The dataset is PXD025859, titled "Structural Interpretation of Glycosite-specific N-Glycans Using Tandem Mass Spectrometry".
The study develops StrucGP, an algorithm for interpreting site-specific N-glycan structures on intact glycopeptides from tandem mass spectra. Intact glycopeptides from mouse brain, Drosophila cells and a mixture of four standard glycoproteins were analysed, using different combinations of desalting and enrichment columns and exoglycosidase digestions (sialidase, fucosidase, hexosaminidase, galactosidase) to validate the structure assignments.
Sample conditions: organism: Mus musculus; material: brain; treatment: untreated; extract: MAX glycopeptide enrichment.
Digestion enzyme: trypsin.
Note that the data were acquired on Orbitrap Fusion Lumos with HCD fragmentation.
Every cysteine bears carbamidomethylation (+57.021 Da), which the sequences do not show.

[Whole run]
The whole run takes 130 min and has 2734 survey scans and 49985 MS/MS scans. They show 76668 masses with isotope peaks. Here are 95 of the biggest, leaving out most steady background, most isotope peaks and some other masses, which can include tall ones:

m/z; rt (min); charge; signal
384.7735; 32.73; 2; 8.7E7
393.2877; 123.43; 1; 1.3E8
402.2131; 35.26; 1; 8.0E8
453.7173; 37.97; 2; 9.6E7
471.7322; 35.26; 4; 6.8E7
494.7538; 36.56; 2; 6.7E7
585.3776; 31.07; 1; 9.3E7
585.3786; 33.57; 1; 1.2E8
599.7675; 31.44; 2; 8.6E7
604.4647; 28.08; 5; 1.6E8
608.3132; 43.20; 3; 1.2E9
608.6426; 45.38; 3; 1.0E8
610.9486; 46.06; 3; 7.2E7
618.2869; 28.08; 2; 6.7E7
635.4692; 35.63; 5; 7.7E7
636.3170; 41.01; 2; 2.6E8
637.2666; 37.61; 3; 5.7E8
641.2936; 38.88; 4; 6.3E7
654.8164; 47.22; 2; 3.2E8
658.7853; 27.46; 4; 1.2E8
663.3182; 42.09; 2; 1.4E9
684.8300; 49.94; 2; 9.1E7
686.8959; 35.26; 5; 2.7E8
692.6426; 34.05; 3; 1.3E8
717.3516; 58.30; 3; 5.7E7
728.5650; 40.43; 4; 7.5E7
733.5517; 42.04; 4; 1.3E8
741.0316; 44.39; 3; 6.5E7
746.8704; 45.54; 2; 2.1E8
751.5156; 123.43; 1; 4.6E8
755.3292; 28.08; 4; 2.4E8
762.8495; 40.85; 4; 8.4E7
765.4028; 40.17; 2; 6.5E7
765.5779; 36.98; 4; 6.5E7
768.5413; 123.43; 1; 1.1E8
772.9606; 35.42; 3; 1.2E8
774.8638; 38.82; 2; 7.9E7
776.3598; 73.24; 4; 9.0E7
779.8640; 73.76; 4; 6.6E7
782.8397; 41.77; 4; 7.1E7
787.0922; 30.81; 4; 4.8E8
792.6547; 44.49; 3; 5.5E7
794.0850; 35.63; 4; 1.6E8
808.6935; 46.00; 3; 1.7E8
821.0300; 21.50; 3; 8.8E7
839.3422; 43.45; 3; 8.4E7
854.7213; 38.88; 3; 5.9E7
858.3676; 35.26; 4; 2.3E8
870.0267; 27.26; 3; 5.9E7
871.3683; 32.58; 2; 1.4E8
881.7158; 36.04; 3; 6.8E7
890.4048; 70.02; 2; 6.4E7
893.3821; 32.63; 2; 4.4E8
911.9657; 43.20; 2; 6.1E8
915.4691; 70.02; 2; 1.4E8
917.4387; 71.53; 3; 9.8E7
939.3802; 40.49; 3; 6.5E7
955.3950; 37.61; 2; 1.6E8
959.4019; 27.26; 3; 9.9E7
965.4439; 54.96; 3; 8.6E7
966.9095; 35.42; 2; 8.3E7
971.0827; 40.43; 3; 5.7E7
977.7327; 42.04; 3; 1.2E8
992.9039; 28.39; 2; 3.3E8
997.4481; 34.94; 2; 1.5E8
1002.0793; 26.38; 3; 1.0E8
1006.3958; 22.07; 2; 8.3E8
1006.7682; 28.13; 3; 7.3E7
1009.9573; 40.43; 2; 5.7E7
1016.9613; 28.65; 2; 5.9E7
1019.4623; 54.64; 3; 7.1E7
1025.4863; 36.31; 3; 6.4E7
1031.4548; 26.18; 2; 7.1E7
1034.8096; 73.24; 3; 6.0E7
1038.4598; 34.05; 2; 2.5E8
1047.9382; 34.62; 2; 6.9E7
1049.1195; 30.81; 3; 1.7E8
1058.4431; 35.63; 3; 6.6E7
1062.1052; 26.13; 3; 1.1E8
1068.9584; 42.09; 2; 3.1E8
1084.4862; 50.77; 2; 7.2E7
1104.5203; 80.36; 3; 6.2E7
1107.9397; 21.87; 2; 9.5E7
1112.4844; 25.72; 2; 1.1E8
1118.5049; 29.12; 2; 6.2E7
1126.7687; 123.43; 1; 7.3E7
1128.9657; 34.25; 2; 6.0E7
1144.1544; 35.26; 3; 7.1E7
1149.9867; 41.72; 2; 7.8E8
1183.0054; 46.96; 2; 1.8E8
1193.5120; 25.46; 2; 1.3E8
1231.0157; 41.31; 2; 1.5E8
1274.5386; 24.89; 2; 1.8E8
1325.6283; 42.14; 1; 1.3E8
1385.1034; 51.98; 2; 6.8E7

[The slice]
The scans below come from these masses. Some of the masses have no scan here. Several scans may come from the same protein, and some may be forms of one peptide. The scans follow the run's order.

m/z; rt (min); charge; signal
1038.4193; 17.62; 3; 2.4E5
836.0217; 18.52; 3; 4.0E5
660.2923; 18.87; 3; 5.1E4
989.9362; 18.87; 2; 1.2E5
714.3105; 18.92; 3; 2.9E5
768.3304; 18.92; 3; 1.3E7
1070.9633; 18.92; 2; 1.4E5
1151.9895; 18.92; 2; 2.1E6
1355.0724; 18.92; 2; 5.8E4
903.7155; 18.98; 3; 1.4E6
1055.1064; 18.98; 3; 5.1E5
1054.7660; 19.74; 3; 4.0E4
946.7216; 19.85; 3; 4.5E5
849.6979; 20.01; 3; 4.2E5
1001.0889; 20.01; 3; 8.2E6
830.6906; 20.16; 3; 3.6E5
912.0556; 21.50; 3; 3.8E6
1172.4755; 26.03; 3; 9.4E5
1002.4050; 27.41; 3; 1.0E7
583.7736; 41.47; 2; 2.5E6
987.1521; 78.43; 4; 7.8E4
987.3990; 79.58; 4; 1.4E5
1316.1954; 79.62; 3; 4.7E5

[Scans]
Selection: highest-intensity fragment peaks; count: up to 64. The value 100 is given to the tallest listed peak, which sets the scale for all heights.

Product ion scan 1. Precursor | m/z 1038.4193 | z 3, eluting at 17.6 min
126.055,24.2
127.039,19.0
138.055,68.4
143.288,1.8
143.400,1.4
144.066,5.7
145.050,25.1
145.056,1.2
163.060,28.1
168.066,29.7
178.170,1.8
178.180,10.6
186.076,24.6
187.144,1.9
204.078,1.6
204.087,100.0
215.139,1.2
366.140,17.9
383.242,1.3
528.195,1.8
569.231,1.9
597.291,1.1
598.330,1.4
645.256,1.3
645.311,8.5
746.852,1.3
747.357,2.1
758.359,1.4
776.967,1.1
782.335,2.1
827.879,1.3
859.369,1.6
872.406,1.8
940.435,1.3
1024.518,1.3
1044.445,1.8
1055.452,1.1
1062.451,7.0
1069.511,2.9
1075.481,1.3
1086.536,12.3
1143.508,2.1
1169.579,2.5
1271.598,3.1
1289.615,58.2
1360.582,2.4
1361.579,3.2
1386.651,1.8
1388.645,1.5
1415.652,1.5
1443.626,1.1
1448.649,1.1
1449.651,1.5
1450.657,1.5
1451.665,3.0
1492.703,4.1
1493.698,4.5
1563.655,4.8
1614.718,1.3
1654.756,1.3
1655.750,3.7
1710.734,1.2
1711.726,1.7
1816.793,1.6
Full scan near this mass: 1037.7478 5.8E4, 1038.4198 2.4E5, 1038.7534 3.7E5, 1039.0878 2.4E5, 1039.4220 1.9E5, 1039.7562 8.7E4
Top candidate: TLN(+2026.69)CSGAHVK (good)
From: Disintegrin and metalloproteinase domain-containing protein 22 (Adam22, Q9R1V6)
Fragment ions:
383.24,y3
598.33,y6
758.36,y7
872.41,y8
215.14,b2
940.44,b9
187.14,a2
138.06,ox HexNAc fragment
144.07,ox HexNAc fragment
168.07,ox HexNAc-2H2O
186.08,ox HexNAc-H2O
204.09,ox HexNAc
366.14,ox HexHexNAc
528.20,ox Hex2HexNAc
645.31,Y1++
746.85,Y2++
827.88,Y3++
1086.54,Y0
1289.62,Y1
1492.70,Y2
1654.76,Y3
1816.79,Y4
747.36,Y2++ isotope
1493.70,Y2 isotope

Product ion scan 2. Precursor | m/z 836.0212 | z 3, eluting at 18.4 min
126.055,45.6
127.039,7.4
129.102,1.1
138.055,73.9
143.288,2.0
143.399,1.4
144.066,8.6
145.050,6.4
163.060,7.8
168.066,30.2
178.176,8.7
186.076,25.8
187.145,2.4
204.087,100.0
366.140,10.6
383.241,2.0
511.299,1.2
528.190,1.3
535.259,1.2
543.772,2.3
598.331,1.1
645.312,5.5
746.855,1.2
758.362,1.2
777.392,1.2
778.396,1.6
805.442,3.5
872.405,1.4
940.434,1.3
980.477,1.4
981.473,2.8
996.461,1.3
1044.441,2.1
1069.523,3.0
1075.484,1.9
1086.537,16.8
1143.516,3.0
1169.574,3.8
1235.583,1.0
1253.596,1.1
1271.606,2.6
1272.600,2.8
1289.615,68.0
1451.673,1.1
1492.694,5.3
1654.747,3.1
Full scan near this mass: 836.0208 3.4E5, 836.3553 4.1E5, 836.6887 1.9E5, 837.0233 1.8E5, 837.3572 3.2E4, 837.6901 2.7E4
Top candidate: TLN(+1419.50)CSGAHVK (good)
From: Disintegrin and metalloproteinase domain-containing protein 22 (Adam22, Q9R1V6)
Fragment ions:
383.24,y3
511.30,y5
598.33,y6
758.36,y7
872.41,y8
940.43,b9
129.10,y1-H2O
187.15,a2
138.06,ox HexNAc fragment
144.07,ox HexNAc fragment
168.07,ox HexNAc-2H2O
186.08,ox HexNAc-H2O
204.09,ox HexNAc
366.14,ox HexHexNAc
528.19,ox Hex2HexNAc
543.77,Y0++
645.31,Y1++
746.86,Y2++
1086.54,Y0
1289.62,Y1
1492.69,Y2
1654.75,Y3

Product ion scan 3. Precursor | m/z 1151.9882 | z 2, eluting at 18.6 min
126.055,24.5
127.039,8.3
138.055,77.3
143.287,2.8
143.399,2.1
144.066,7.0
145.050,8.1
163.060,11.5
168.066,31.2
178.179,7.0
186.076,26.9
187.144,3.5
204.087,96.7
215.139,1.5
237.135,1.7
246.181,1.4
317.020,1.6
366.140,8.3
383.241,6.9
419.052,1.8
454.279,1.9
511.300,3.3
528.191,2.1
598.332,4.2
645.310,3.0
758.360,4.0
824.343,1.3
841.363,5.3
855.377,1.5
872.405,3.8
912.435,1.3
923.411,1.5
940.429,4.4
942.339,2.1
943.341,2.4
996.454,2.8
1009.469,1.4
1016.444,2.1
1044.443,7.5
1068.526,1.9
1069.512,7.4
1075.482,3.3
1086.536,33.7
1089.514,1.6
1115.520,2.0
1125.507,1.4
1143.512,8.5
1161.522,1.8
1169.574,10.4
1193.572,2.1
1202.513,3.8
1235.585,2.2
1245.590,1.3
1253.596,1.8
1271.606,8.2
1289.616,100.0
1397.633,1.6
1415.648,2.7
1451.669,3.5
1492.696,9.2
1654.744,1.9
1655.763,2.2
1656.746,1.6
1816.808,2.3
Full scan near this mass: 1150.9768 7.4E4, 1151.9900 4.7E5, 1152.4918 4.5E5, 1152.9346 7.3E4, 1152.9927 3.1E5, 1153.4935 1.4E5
Top candidate: TLN(+1216.42)CSGAHVK (good)
From: Disintegrin and metalloproteinase domain-containing protein 22 (Adam22, Q9R1V6)
Fragment ions:
246.18,y2
383.24,y3
454.28,y4
511.30,y5
598.33,y6
758.36,y7
872.41,y8
215.14,b2
841.36,b8
940.43,b9
855.38,y8-NH3
824.34,b8-NH3
923.41,b9-NH3
187.14,a2
912.44,a9
138.06,ox HexNAc fragment
144.07,ox HexNAc fragment
168.07,ox HexNAc-2H2O
186.08,ox HexNAc-H2O
204.09,ox HexNAc
366.14,ox HexHexNAc
528.19,ox Hex2HexNAc
645.31,Y1++
1086.54,Y0
1289.62,Y1
1492.70,Y2
1654.74,Y3
1816.81,Y4
237.14,int(HV)

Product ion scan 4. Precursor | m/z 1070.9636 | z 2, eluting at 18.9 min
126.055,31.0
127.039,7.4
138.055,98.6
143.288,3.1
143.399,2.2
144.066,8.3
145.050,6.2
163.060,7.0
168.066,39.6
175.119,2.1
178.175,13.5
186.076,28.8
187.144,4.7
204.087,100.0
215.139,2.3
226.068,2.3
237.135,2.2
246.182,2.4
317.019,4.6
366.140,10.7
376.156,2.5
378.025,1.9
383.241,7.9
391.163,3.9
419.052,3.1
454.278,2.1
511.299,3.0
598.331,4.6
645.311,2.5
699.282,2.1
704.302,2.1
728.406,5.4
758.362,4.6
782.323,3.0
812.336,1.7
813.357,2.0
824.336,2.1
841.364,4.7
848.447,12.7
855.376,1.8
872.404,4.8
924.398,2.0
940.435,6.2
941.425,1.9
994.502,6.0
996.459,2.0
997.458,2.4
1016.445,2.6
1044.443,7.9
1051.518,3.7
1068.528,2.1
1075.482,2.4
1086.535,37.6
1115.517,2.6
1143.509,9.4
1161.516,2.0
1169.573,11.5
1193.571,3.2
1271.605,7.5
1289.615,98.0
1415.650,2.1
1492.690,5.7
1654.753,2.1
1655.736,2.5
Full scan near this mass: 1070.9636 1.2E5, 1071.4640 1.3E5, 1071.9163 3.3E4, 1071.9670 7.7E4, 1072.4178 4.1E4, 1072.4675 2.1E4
Top candidate: TLN(+1054.37)CSGAHVK (good)
From: Disintegrin and metalloproteinase domain-containing protein 22 (Adam22, Q9R1V6)
Fragment ions:
246.18,y2
383.24,y3
454.28,y4
511.30,y5
598.33,y6
758.36,y7
872.40,y8
215.14,b2
704.30,b7
841.36,b8
940.44,b9
855.38,y8-NH3
824.34,b8-NH3
187.14,a2
138.06,ox HexNAc fragment
144.07,ox HexNAc fragment
168.07,ox HexNAc-2H2O
186.08,ox HexNAc-H2O
204.09,ox HexNAc
366.14,ox HexHexNAc
645.31,Y1++
1086.54,Y0
1289.62,Y1
1492.69,Y2
1654.75,Y3
237.14,int(HV)

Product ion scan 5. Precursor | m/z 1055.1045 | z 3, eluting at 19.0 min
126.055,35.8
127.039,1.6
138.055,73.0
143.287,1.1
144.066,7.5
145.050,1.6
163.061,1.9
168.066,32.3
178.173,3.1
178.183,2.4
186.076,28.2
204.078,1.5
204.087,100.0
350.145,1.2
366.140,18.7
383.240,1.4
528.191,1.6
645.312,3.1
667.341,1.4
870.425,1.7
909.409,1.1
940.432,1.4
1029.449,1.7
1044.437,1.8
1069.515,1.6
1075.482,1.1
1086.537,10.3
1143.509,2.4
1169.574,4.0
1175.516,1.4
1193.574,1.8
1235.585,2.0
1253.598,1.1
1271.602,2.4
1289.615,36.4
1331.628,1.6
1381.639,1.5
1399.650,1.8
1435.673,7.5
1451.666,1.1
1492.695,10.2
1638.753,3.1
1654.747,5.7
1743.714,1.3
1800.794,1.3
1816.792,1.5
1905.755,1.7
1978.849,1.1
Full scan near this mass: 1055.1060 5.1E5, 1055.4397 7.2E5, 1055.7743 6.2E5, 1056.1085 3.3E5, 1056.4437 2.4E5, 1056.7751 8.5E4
Top candidate: TLNCSGAHVK with an N-glycan of about 2077 Da, composition not settled (good)
From: Disintegrin and metalloproteinase domain-containing protein 22 (Adam22, Q9R1V6)
Fragment ions:
383.24,y3
940.43,b9
138.06,ox HexNAc fragment
144.07,ox HexNAc fragment
168.07,ox HexNAc-2H2O
186.08,ox HexNAc-H2O
204.09,ox HexNAc
366.14,ox HexHexNAc
528.19,ox Hex2HexNAc
645.31,Y1++
1086.54,Y0
1289.62,Y1
1435.67,Y1+Fuc
1492.70,Y2
1638.75,Y2+Fuc
1654.75,Y3
1816.79,Y4
1978.85,Y5

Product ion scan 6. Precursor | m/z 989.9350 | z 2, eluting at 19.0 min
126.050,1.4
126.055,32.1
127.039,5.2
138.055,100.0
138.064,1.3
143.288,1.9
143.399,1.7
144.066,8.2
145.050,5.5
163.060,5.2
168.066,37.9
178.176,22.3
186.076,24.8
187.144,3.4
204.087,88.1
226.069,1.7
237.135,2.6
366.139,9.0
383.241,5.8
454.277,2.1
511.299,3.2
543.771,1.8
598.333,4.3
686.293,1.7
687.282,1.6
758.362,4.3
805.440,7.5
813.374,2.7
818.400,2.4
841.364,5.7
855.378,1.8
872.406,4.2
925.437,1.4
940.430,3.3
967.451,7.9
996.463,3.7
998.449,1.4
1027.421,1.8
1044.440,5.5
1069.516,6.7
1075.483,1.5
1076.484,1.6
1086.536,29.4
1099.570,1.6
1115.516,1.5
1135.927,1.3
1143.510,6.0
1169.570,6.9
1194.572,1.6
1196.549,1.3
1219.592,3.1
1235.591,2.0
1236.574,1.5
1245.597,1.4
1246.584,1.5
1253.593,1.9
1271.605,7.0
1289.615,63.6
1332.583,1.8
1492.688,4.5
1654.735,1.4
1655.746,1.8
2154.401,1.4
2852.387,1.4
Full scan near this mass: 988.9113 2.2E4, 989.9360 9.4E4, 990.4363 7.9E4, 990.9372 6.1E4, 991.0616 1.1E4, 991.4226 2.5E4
Top candidate: TLN(+892.32)CSGAHVK (good)
From: Disintegrin and metalloproteinase domain-containing protein 22 (Adam22, Q9R1V6)
Fragment ions:
383.24,y3
454.28,y4
511.30,y5
598.33,y6
758.36,y7
872.41,y8
841.36,b8
940.43,b9
855.38,y8-NH3
686.29,b7-H2O
687.28,b7-NH3
187.14,a2
813.37,a8
138.06,ox HexNAc fragment
144.07,ox HexNAc fragment
168.07,ox HexNAc-2H2O
186.08,ox HexNAc-H2O
204.09,ox HexNAc
366.14,ox HexHexNAc
543.77,Y0++
1086.54,Y0
1289.62,Y1
1492.69,Y2
237.14,int(HV)

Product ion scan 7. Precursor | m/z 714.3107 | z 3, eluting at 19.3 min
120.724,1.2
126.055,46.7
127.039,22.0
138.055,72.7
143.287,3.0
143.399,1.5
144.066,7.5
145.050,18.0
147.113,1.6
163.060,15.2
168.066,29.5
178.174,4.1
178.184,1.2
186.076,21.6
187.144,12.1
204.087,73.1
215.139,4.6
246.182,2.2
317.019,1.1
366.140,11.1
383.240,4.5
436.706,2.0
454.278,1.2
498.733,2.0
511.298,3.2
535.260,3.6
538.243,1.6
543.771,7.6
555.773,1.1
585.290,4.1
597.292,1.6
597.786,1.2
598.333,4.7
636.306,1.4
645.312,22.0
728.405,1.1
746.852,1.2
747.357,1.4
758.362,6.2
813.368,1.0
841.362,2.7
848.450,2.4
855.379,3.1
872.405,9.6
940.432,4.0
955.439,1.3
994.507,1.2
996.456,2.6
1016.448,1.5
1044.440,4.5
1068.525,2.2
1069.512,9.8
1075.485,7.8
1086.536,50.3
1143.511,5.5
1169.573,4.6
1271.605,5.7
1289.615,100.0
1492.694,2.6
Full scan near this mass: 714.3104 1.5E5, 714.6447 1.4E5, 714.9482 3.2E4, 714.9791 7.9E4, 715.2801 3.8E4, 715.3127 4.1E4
Top candidate: TLN(+1054.37)CSGAHVK (good)
From: Disintegrin and metalloproteinase domain-containing protein 22 (Adam22, Q9R1V6)
Fragment ions:
147.11,y1
246.18,y2
383.24,y3
454.28,y4
511.30,y5
598.33,y6
758.36,y7
872.41,y8
436.71,y8++
215.14,b2
841.36,b8
940.43,b9
855.38,y8-NH3
187.14,a2
813.37,a8
138.06,ox HexNAc fragment
144.07,ox HexNAc fragment
168.07,ox HexNAc-2H2O
186.08,ox HexNAc-H2O
204.09,ox HexNAc
366.14,ox HexHexNAc
543.77,Y0++
645.31,Y1++
746.85,Y2++
1086.54,Y0
1289.62,Y1
1492.69,Y2
747.36,Y2++ isotope

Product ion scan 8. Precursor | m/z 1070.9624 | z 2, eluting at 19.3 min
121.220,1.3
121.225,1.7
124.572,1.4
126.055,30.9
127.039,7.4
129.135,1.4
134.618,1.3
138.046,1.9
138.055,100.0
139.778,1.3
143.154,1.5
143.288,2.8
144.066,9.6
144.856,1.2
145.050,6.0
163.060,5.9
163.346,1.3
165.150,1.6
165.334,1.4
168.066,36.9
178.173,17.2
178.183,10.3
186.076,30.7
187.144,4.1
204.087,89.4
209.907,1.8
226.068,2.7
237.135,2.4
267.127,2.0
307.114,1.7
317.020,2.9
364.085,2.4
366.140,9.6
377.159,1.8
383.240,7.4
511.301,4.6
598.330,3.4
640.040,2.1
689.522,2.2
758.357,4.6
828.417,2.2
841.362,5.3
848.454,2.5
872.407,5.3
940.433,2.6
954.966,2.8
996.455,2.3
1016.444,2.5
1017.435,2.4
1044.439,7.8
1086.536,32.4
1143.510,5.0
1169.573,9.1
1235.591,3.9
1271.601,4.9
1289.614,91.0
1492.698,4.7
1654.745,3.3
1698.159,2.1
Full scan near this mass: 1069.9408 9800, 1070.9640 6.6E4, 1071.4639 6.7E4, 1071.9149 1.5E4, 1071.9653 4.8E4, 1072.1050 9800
Top candidate: TLN(+1054.37)CSGAHVK (good)
From: Disintegrin and metalloproteinase domain-containing protein 22 (Adam22, Q9R1V6)
Fragment ions:
383.24,y3
511.30,y5
598.33,y6
758.36,y7
872.41,y8
841.36,b8
940.43,b9
187.14,a2
138.06,ox HexNAc fragment
144.07,ox HexNAc fragment
168.07,ox HexNAc-2H2O
186.08,ox HexNAc-H2O
204.09,ox HexNAc
366.14,ox HexHexNAc
1086.54,Y0
1289.61,Y1
1492.70,Y2
1654.75,Y3
237.14,int(HV)

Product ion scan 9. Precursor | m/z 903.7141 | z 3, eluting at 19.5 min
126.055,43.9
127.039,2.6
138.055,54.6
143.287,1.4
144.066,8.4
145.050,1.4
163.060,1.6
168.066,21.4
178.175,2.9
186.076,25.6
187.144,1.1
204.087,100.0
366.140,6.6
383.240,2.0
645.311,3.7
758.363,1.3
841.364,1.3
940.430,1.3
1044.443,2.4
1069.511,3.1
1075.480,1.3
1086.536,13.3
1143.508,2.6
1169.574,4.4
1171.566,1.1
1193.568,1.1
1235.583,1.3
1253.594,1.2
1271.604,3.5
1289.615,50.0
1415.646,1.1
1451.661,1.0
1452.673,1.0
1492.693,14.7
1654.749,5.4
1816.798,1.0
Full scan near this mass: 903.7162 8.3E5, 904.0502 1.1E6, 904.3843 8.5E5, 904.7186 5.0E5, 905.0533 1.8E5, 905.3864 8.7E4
Top candidate: TLN(+1622.58)CSGAHVK (good)
From: Disintegrin and metalloproteinase domain-containing protein 22 (Adam22, Q9R1V6)
Fragment ions:
383.24,y3
758.36,y7
841.36,b8
940.43,b9
187.14,a2
138.06,ox HexNAc fragment
144.07,ox HexNAc fragment
168.07,ox HexNAc-2H2O
186.08,ox HexNAc-H2O
204.09,ox HexNAc
366.14,ox HexHexNAc
645.31,Y1++
1086.54,Y0
1289.62,Y1
1492.69,Y2
1654.75,Y3
1816.80,Y4

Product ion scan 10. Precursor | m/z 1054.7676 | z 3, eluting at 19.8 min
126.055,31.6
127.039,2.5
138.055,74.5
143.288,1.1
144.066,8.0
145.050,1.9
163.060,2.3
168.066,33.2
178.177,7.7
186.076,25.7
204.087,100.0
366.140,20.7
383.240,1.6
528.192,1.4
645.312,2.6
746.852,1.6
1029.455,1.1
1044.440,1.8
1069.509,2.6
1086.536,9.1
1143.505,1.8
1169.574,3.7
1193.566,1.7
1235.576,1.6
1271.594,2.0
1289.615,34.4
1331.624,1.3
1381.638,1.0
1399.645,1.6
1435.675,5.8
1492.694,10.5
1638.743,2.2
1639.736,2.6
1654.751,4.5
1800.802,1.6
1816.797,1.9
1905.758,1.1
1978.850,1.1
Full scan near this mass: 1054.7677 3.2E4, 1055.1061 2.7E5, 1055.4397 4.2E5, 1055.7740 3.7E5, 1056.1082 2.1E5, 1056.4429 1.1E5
Top candidate: no confident match

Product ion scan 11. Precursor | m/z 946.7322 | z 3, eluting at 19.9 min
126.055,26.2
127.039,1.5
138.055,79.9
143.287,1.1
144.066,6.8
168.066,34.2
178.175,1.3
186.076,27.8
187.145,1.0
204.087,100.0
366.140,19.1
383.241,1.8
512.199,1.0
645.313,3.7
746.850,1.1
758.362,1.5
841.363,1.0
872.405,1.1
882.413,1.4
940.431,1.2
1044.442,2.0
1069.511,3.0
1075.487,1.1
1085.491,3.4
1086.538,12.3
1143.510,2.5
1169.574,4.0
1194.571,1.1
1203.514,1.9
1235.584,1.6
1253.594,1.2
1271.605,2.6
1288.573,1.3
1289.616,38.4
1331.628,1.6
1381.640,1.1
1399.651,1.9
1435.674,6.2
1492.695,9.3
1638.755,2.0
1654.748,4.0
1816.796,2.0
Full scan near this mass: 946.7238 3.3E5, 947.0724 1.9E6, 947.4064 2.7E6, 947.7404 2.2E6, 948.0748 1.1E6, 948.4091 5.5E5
Top candidate: TLNCSGAHVK carrying about 1752 Da of N-glycan of unsettled composition (good)
From: Disintegrin and metalloproteinase domain-containing protein 22 (Adam22, Q9R1V6)
Fragment ions:
383.24,y3
758.36,y7
872.41,y8
841.36,b8
940.43,b9
187.15,a2
138.06,ox HexNAc fragment
144.07,ox HexNAc fragment
168.07,ox HexNAc-2H2O
186.08,ox HexNAc-H2O
204.09,ox HexNAc
366.14,ox HexHexNAc
645.31,Y1++
746.85,Y2++
1086.54,Y0
1289.62,Y1
1492.70,Y2
1654.75,Y3
1816.80,Y4

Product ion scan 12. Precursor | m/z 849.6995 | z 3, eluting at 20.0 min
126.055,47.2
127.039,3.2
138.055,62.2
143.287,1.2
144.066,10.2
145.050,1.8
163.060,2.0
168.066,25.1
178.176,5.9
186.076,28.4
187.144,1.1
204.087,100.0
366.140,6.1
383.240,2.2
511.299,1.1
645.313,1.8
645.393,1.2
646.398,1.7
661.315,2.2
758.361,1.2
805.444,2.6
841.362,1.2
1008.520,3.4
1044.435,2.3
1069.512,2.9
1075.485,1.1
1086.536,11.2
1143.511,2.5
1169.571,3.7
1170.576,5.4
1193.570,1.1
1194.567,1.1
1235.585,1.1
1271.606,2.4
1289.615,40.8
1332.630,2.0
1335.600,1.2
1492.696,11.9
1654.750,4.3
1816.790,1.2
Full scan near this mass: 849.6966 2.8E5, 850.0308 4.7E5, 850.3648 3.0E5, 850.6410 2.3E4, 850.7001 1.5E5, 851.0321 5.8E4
Top candidate: TLNCSGAHVK, glycosylated (about 1461 Da of glycan, composition uncertain) (good)
From: Disintegrin and metalloproteinase domain-containing protein 22 (Adam22, Q9R1V6)
Fragment ions:
383.24,y3
511.30,y5
758.36,y7
841.36,b8
187.14,a2
138.06,ox HexNAc fragment
144.07,ox HexNAc fragment
168.07,ox HexNAc-2H2O
186.08,ox HexNAc-H2O
204.09,ox HexNAc
366.14,ox HexHexNAc
645.31,Y1++
1086.54,Y0
1289.62,Y1
1492.70,Y2
1654.75,Y3
1816.79,Y4

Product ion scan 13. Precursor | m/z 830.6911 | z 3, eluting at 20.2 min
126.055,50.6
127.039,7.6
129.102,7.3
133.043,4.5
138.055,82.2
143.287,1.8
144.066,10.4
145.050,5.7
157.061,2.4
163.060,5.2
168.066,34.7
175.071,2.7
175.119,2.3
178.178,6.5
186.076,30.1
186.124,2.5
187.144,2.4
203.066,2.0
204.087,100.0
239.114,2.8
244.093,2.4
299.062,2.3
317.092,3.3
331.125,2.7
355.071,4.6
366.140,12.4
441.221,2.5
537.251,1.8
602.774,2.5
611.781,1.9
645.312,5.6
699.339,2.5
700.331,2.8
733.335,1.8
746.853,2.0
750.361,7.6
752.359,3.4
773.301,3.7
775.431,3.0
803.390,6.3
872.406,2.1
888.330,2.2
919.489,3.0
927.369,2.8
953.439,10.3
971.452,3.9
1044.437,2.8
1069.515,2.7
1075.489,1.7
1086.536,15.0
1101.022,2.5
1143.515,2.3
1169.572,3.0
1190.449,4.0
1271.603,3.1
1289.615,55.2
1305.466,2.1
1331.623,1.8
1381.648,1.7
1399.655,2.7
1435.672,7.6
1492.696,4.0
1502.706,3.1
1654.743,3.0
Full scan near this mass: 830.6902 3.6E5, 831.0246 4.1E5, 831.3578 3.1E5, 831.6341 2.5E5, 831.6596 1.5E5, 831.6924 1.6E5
Top candidate: none found

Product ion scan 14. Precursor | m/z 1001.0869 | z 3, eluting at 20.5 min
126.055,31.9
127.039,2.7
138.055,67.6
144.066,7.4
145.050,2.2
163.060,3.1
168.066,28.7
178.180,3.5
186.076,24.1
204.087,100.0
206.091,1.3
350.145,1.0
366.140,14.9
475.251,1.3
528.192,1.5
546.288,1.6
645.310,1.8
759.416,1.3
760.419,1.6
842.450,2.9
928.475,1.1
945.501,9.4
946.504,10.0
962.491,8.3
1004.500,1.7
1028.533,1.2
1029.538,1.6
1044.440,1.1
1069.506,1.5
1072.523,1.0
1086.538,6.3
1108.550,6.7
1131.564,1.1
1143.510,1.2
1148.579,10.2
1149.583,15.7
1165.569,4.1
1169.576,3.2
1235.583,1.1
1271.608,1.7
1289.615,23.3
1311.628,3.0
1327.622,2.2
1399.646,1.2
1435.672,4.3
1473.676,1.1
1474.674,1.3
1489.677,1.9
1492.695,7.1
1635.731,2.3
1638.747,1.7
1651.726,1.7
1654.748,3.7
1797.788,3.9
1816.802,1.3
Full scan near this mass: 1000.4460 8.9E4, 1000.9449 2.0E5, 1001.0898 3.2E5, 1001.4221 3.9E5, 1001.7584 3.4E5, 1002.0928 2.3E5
Top candidate: no confident match

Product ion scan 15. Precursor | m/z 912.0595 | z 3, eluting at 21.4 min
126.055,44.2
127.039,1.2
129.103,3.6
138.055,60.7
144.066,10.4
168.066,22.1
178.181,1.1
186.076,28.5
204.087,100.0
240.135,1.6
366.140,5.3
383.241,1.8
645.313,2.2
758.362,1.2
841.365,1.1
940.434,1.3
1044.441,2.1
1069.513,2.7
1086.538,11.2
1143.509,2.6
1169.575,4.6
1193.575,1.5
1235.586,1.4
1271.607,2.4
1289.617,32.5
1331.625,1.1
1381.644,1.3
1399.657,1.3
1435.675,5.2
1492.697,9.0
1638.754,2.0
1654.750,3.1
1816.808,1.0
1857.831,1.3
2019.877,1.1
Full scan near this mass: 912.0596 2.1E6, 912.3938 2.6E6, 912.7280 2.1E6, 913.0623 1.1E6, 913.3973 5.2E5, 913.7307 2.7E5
Top candidate: TLN(+1647.61)CSGAHVK (good)
From: Disintegrin and metalloproteinase domain-containing protein 22 (Adam22, Q9R1V6)
Fragment ions:
383.24,y3
758.36,y7
841.37,b8
940.43,b9
129.10,y1-H2O
138.06,ox HexNAc fragment
144.07,ox HexNAc fragment
168.07,ox HexNAc-2H2O
186.08,ox HexNAc-H2O
204.09,ox HexNAc
366.14,ox HexHexNAc
645.31,Y1++
1086.54,Y0
1289.62,Y1
1435.68,Y1+Fuc
1492.70,Y2
1638.75,Y2+Fuc
1654.75,Y3
1816.81,Y4

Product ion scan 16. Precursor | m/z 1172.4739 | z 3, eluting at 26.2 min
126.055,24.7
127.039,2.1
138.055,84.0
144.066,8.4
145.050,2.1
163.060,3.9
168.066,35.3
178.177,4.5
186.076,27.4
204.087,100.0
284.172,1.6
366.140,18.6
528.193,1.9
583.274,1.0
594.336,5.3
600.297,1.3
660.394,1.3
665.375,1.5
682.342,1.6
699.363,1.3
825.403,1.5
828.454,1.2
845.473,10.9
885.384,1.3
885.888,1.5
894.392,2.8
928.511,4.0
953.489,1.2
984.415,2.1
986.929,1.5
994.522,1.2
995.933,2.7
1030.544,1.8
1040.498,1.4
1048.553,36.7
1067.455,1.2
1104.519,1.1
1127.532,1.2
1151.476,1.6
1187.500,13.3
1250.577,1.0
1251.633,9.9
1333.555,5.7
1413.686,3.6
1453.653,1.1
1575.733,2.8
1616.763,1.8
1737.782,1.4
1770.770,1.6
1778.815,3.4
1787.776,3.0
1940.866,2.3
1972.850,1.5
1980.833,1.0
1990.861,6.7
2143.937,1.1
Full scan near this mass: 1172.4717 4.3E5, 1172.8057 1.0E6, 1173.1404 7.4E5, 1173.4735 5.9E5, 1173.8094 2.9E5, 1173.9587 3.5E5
Top candidate: EICSGNSSQCAPNVHK, glycosylated (about 1728 Da of glycan, composition uncertain) (good)
From: Disintegrin and metalloproteinase domain-containing protein 22 (Adam22, Q9R1V6)
Fragment ions:
284.17,y2
594.34,y5
665.38,y6
825.40,y7
1040.50,y9
1127.53,y10
138.06,ox HexNAc fragment
144.07,ox HexNAc fragment
168.07,ox HexNAc-2H2O
186.08,ox HexNAc-H2O
204.09,ox HexNAc
366.14,ox HexHexNAc
528.19,ox Hex2HexNAc
894.39,Y0++
995.93,Y1++
1787.78,Y0
1990.86,Y1

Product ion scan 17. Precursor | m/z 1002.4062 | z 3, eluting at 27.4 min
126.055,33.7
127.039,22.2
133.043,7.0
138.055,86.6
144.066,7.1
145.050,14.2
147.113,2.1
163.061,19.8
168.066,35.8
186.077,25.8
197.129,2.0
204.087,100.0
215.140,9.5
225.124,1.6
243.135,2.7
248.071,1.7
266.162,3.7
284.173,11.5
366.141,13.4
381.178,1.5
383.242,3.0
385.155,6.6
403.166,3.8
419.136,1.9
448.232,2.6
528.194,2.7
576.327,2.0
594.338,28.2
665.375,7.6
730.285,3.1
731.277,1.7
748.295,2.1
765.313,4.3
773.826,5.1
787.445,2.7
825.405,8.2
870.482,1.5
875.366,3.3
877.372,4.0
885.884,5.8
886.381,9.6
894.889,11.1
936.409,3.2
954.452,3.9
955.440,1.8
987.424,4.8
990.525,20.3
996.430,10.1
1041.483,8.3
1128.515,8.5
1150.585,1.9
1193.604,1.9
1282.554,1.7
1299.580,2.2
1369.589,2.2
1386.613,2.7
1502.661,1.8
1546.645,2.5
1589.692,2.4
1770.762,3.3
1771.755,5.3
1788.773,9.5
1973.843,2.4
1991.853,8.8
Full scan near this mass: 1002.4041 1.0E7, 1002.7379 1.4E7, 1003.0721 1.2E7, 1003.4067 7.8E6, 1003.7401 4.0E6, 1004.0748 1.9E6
Top candidate: no peptide assigned

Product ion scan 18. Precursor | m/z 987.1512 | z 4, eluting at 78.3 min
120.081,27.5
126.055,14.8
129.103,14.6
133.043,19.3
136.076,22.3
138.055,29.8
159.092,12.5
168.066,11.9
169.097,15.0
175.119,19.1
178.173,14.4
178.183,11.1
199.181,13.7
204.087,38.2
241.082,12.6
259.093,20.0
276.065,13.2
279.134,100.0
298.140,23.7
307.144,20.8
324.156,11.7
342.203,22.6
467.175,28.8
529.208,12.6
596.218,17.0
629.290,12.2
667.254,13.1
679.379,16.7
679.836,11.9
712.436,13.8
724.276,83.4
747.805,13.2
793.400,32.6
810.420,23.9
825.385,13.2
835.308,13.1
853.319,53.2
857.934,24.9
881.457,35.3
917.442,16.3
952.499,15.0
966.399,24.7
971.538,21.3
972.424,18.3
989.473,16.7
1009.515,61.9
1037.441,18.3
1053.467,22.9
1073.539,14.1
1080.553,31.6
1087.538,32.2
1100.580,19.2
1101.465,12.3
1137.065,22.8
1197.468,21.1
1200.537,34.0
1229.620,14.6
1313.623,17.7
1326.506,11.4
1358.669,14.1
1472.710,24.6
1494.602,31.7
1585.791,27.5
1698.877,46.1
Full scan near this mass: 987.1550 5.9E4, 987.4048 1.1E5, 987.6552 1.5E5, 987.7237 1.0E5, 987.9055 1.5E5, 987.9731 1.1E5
Top candidate: LLDPPECGNGFIETGEECDCGTPAECALEGAECCK (good)
From: Disintegrin and metalloproteinase domain-containing protein 22 (Adam22, Q9R1V6)
Fragment ions:
307.14,y2
467.18,y3
596.22,y4
667.25,y5
724.28,y6
853.32,y7
966.40,y8
1037.44,y9
1197.47,y10
1326.51,y11
1494.60,y13
747.81,y13++
342.20,b3
825.39,b7
1053.47,b10
1200.54,b11
1313.62,b12
129.10,y1-H2O
835.31,y7-H2O
199.18,a2
298.14,int(PAE)
324.16,int(PPE)
529.21,int(PAECA)
120.08,Imm-F
133.04,Imm-C(cam)

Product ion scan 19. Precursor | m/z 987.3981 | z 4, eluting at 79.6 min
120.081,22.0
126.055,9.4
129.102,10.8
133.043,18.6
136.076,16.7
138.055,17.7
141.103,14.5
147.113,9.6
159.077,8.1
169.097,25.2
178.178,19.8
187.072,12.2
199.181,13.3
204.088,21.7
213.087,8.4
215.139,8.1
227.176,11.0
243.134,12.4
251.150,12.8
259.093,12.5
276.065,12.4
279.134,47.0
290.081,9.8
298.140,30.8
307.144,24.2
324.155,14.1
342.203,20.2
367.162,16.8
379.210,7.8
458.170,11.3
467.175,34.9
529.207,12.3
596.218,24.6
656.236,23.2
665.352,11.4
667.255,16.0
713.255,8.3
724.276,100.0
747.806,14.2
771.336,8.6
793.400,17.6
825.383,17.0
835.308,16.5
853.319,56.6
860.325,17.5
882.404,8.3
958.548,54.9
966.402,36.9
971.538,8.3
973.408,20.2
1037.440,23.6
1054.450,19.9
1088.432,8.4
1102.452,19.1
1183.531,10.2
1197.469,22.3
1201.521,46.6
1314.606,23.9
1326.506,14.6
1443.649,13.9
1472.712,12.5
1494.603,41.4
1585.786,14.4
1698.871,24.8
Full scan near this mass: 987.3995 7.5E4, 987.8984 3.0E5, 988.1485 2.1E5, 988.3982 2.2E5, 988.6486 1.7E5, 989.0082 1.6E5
Relative to scan 18, the neutral mass is about 0.99 Da heavier. The peaks in common include scan 18's y6, y7, y8, y9, y10, y11, y13 and y13++. Shifted by that mass: scan 18's b10 to 1054.45, b11 to 1201.52, b12 to 1314.61.
Top candidate: LLDPPECGN(+0.98)GFIETGEECDCGTPAECALEGAECCK (good)
From: Disintegrin and metalloproteinase domain-containing protein 22 (Adam22, Q9R1V6)
Fragment ions:
147.11,y1
307.14,y2
467.18,y3
596.22,y4
667.26,y5
724.28,y6
853.32,y7
966.40,y8
1037.44,y9
1197.47,y10
1326.51,y11
1494.60,y13
747.81,y13++
227.18,b2
342.20,b3
665.35,b6
825.38,b7
882.40,b8
1054.45,b10
1201.52,b11
1314.61,b12
1443.65,b13
129.10,y1-H2O
835.31,y7-H2O
199.18,a2
141.10,int(PA-CO)
159.08,int(TG)
169.10,int(PA)
187.07,int(GE)
213.09,int(DP)
215.14,int(IE-CO)
243.13,int(IE)
259.09,int(EE)
276.07,int(CD)
290.08,int(EC)
298.14,int(PAE)
324.16,int(PPE)
458.17,int(PAEC)
529.21,int(PAECA)
656.24,int(PPECGN(+0.98))
120.08,Imm-F
133.04,Imm-C(cam)

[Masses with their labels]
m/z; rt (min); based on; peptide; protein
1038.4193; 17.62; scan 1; TLN(+2026.69)CSGAHVK; Adam22
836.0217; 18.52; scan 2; TLN(+1419.50)CSGAHVK; Adam22
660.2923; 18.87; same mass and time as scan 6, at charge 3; TLN(+892.32)CSGAHVK; Adam22
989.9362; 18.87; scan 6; TLN(+892.32)CSGAHVK; Adam22
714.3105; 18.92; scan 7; TLN(+1054.37)CSGAHVK; Adam22
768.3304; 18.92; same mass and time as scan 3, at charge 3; TLN(+1216.42)CSGAHVK; Adam22
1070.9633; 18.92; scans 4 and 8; TLN(+1054.37)CSGAHVK; Adam22
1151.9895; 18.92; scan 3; TLN(+1216.42)CSGAHVK; Adam22
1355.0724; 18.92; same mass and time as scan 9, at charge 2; TLN(+1622.58)CSGAHVK; Adam22
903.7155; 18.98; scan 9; TLN(+1622.58)CSGAHVK; Adam22
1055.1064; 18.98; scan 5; TLNCSGAHVK plus an N-glycan near 2077 Da; its composition is open; Adam22
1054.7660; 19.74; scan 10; unknown; -
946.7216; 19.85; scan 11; TLNCSGAHVK carrying about 1752 Da of N-glycan of unsettled composition; Adam22
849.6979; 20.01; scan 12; TLNCSGAHVK plus an N-glycan near 1461 Da; its composition is open; Adam22
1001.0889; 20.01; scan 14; unknown; -
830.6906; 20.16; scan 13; unknown; -
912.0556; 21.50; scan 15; TLN(+1647.61)CSGAHVK; Adam22
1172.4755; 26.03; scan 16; EICSGNSSQCAPNVHK plus an N-glycan near 1728 Da; its composition is open; Adam22
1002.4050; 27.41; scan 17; unknown; -
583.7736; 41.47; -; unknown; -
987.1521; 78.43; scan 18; LLDPPECGNGFIETGEECDCGTPAECALEGAECCK; Adam22
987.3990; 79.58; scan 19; LLDPPECGN(+0.98)GFIETGEECDCGTPAECALEGAECCK; Adam22
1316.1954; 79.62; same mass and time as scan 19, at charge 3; LLDPPECGN(+0.98)GFIETGEECDCGTPAECALEGAECCK; Adam22

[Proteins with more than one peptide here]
- Scans 1, 2, 3, 4, 5, 6, 7, 8, 9, 11, 12, 15, 16, 18 and 19: 3 peptides of Disintegrin and metalloproteinase domain-containing protein 22 (Adam22, Q9R1V6). These scans cover residues 439-473, 512-527 and 630-639 of its 904 residues.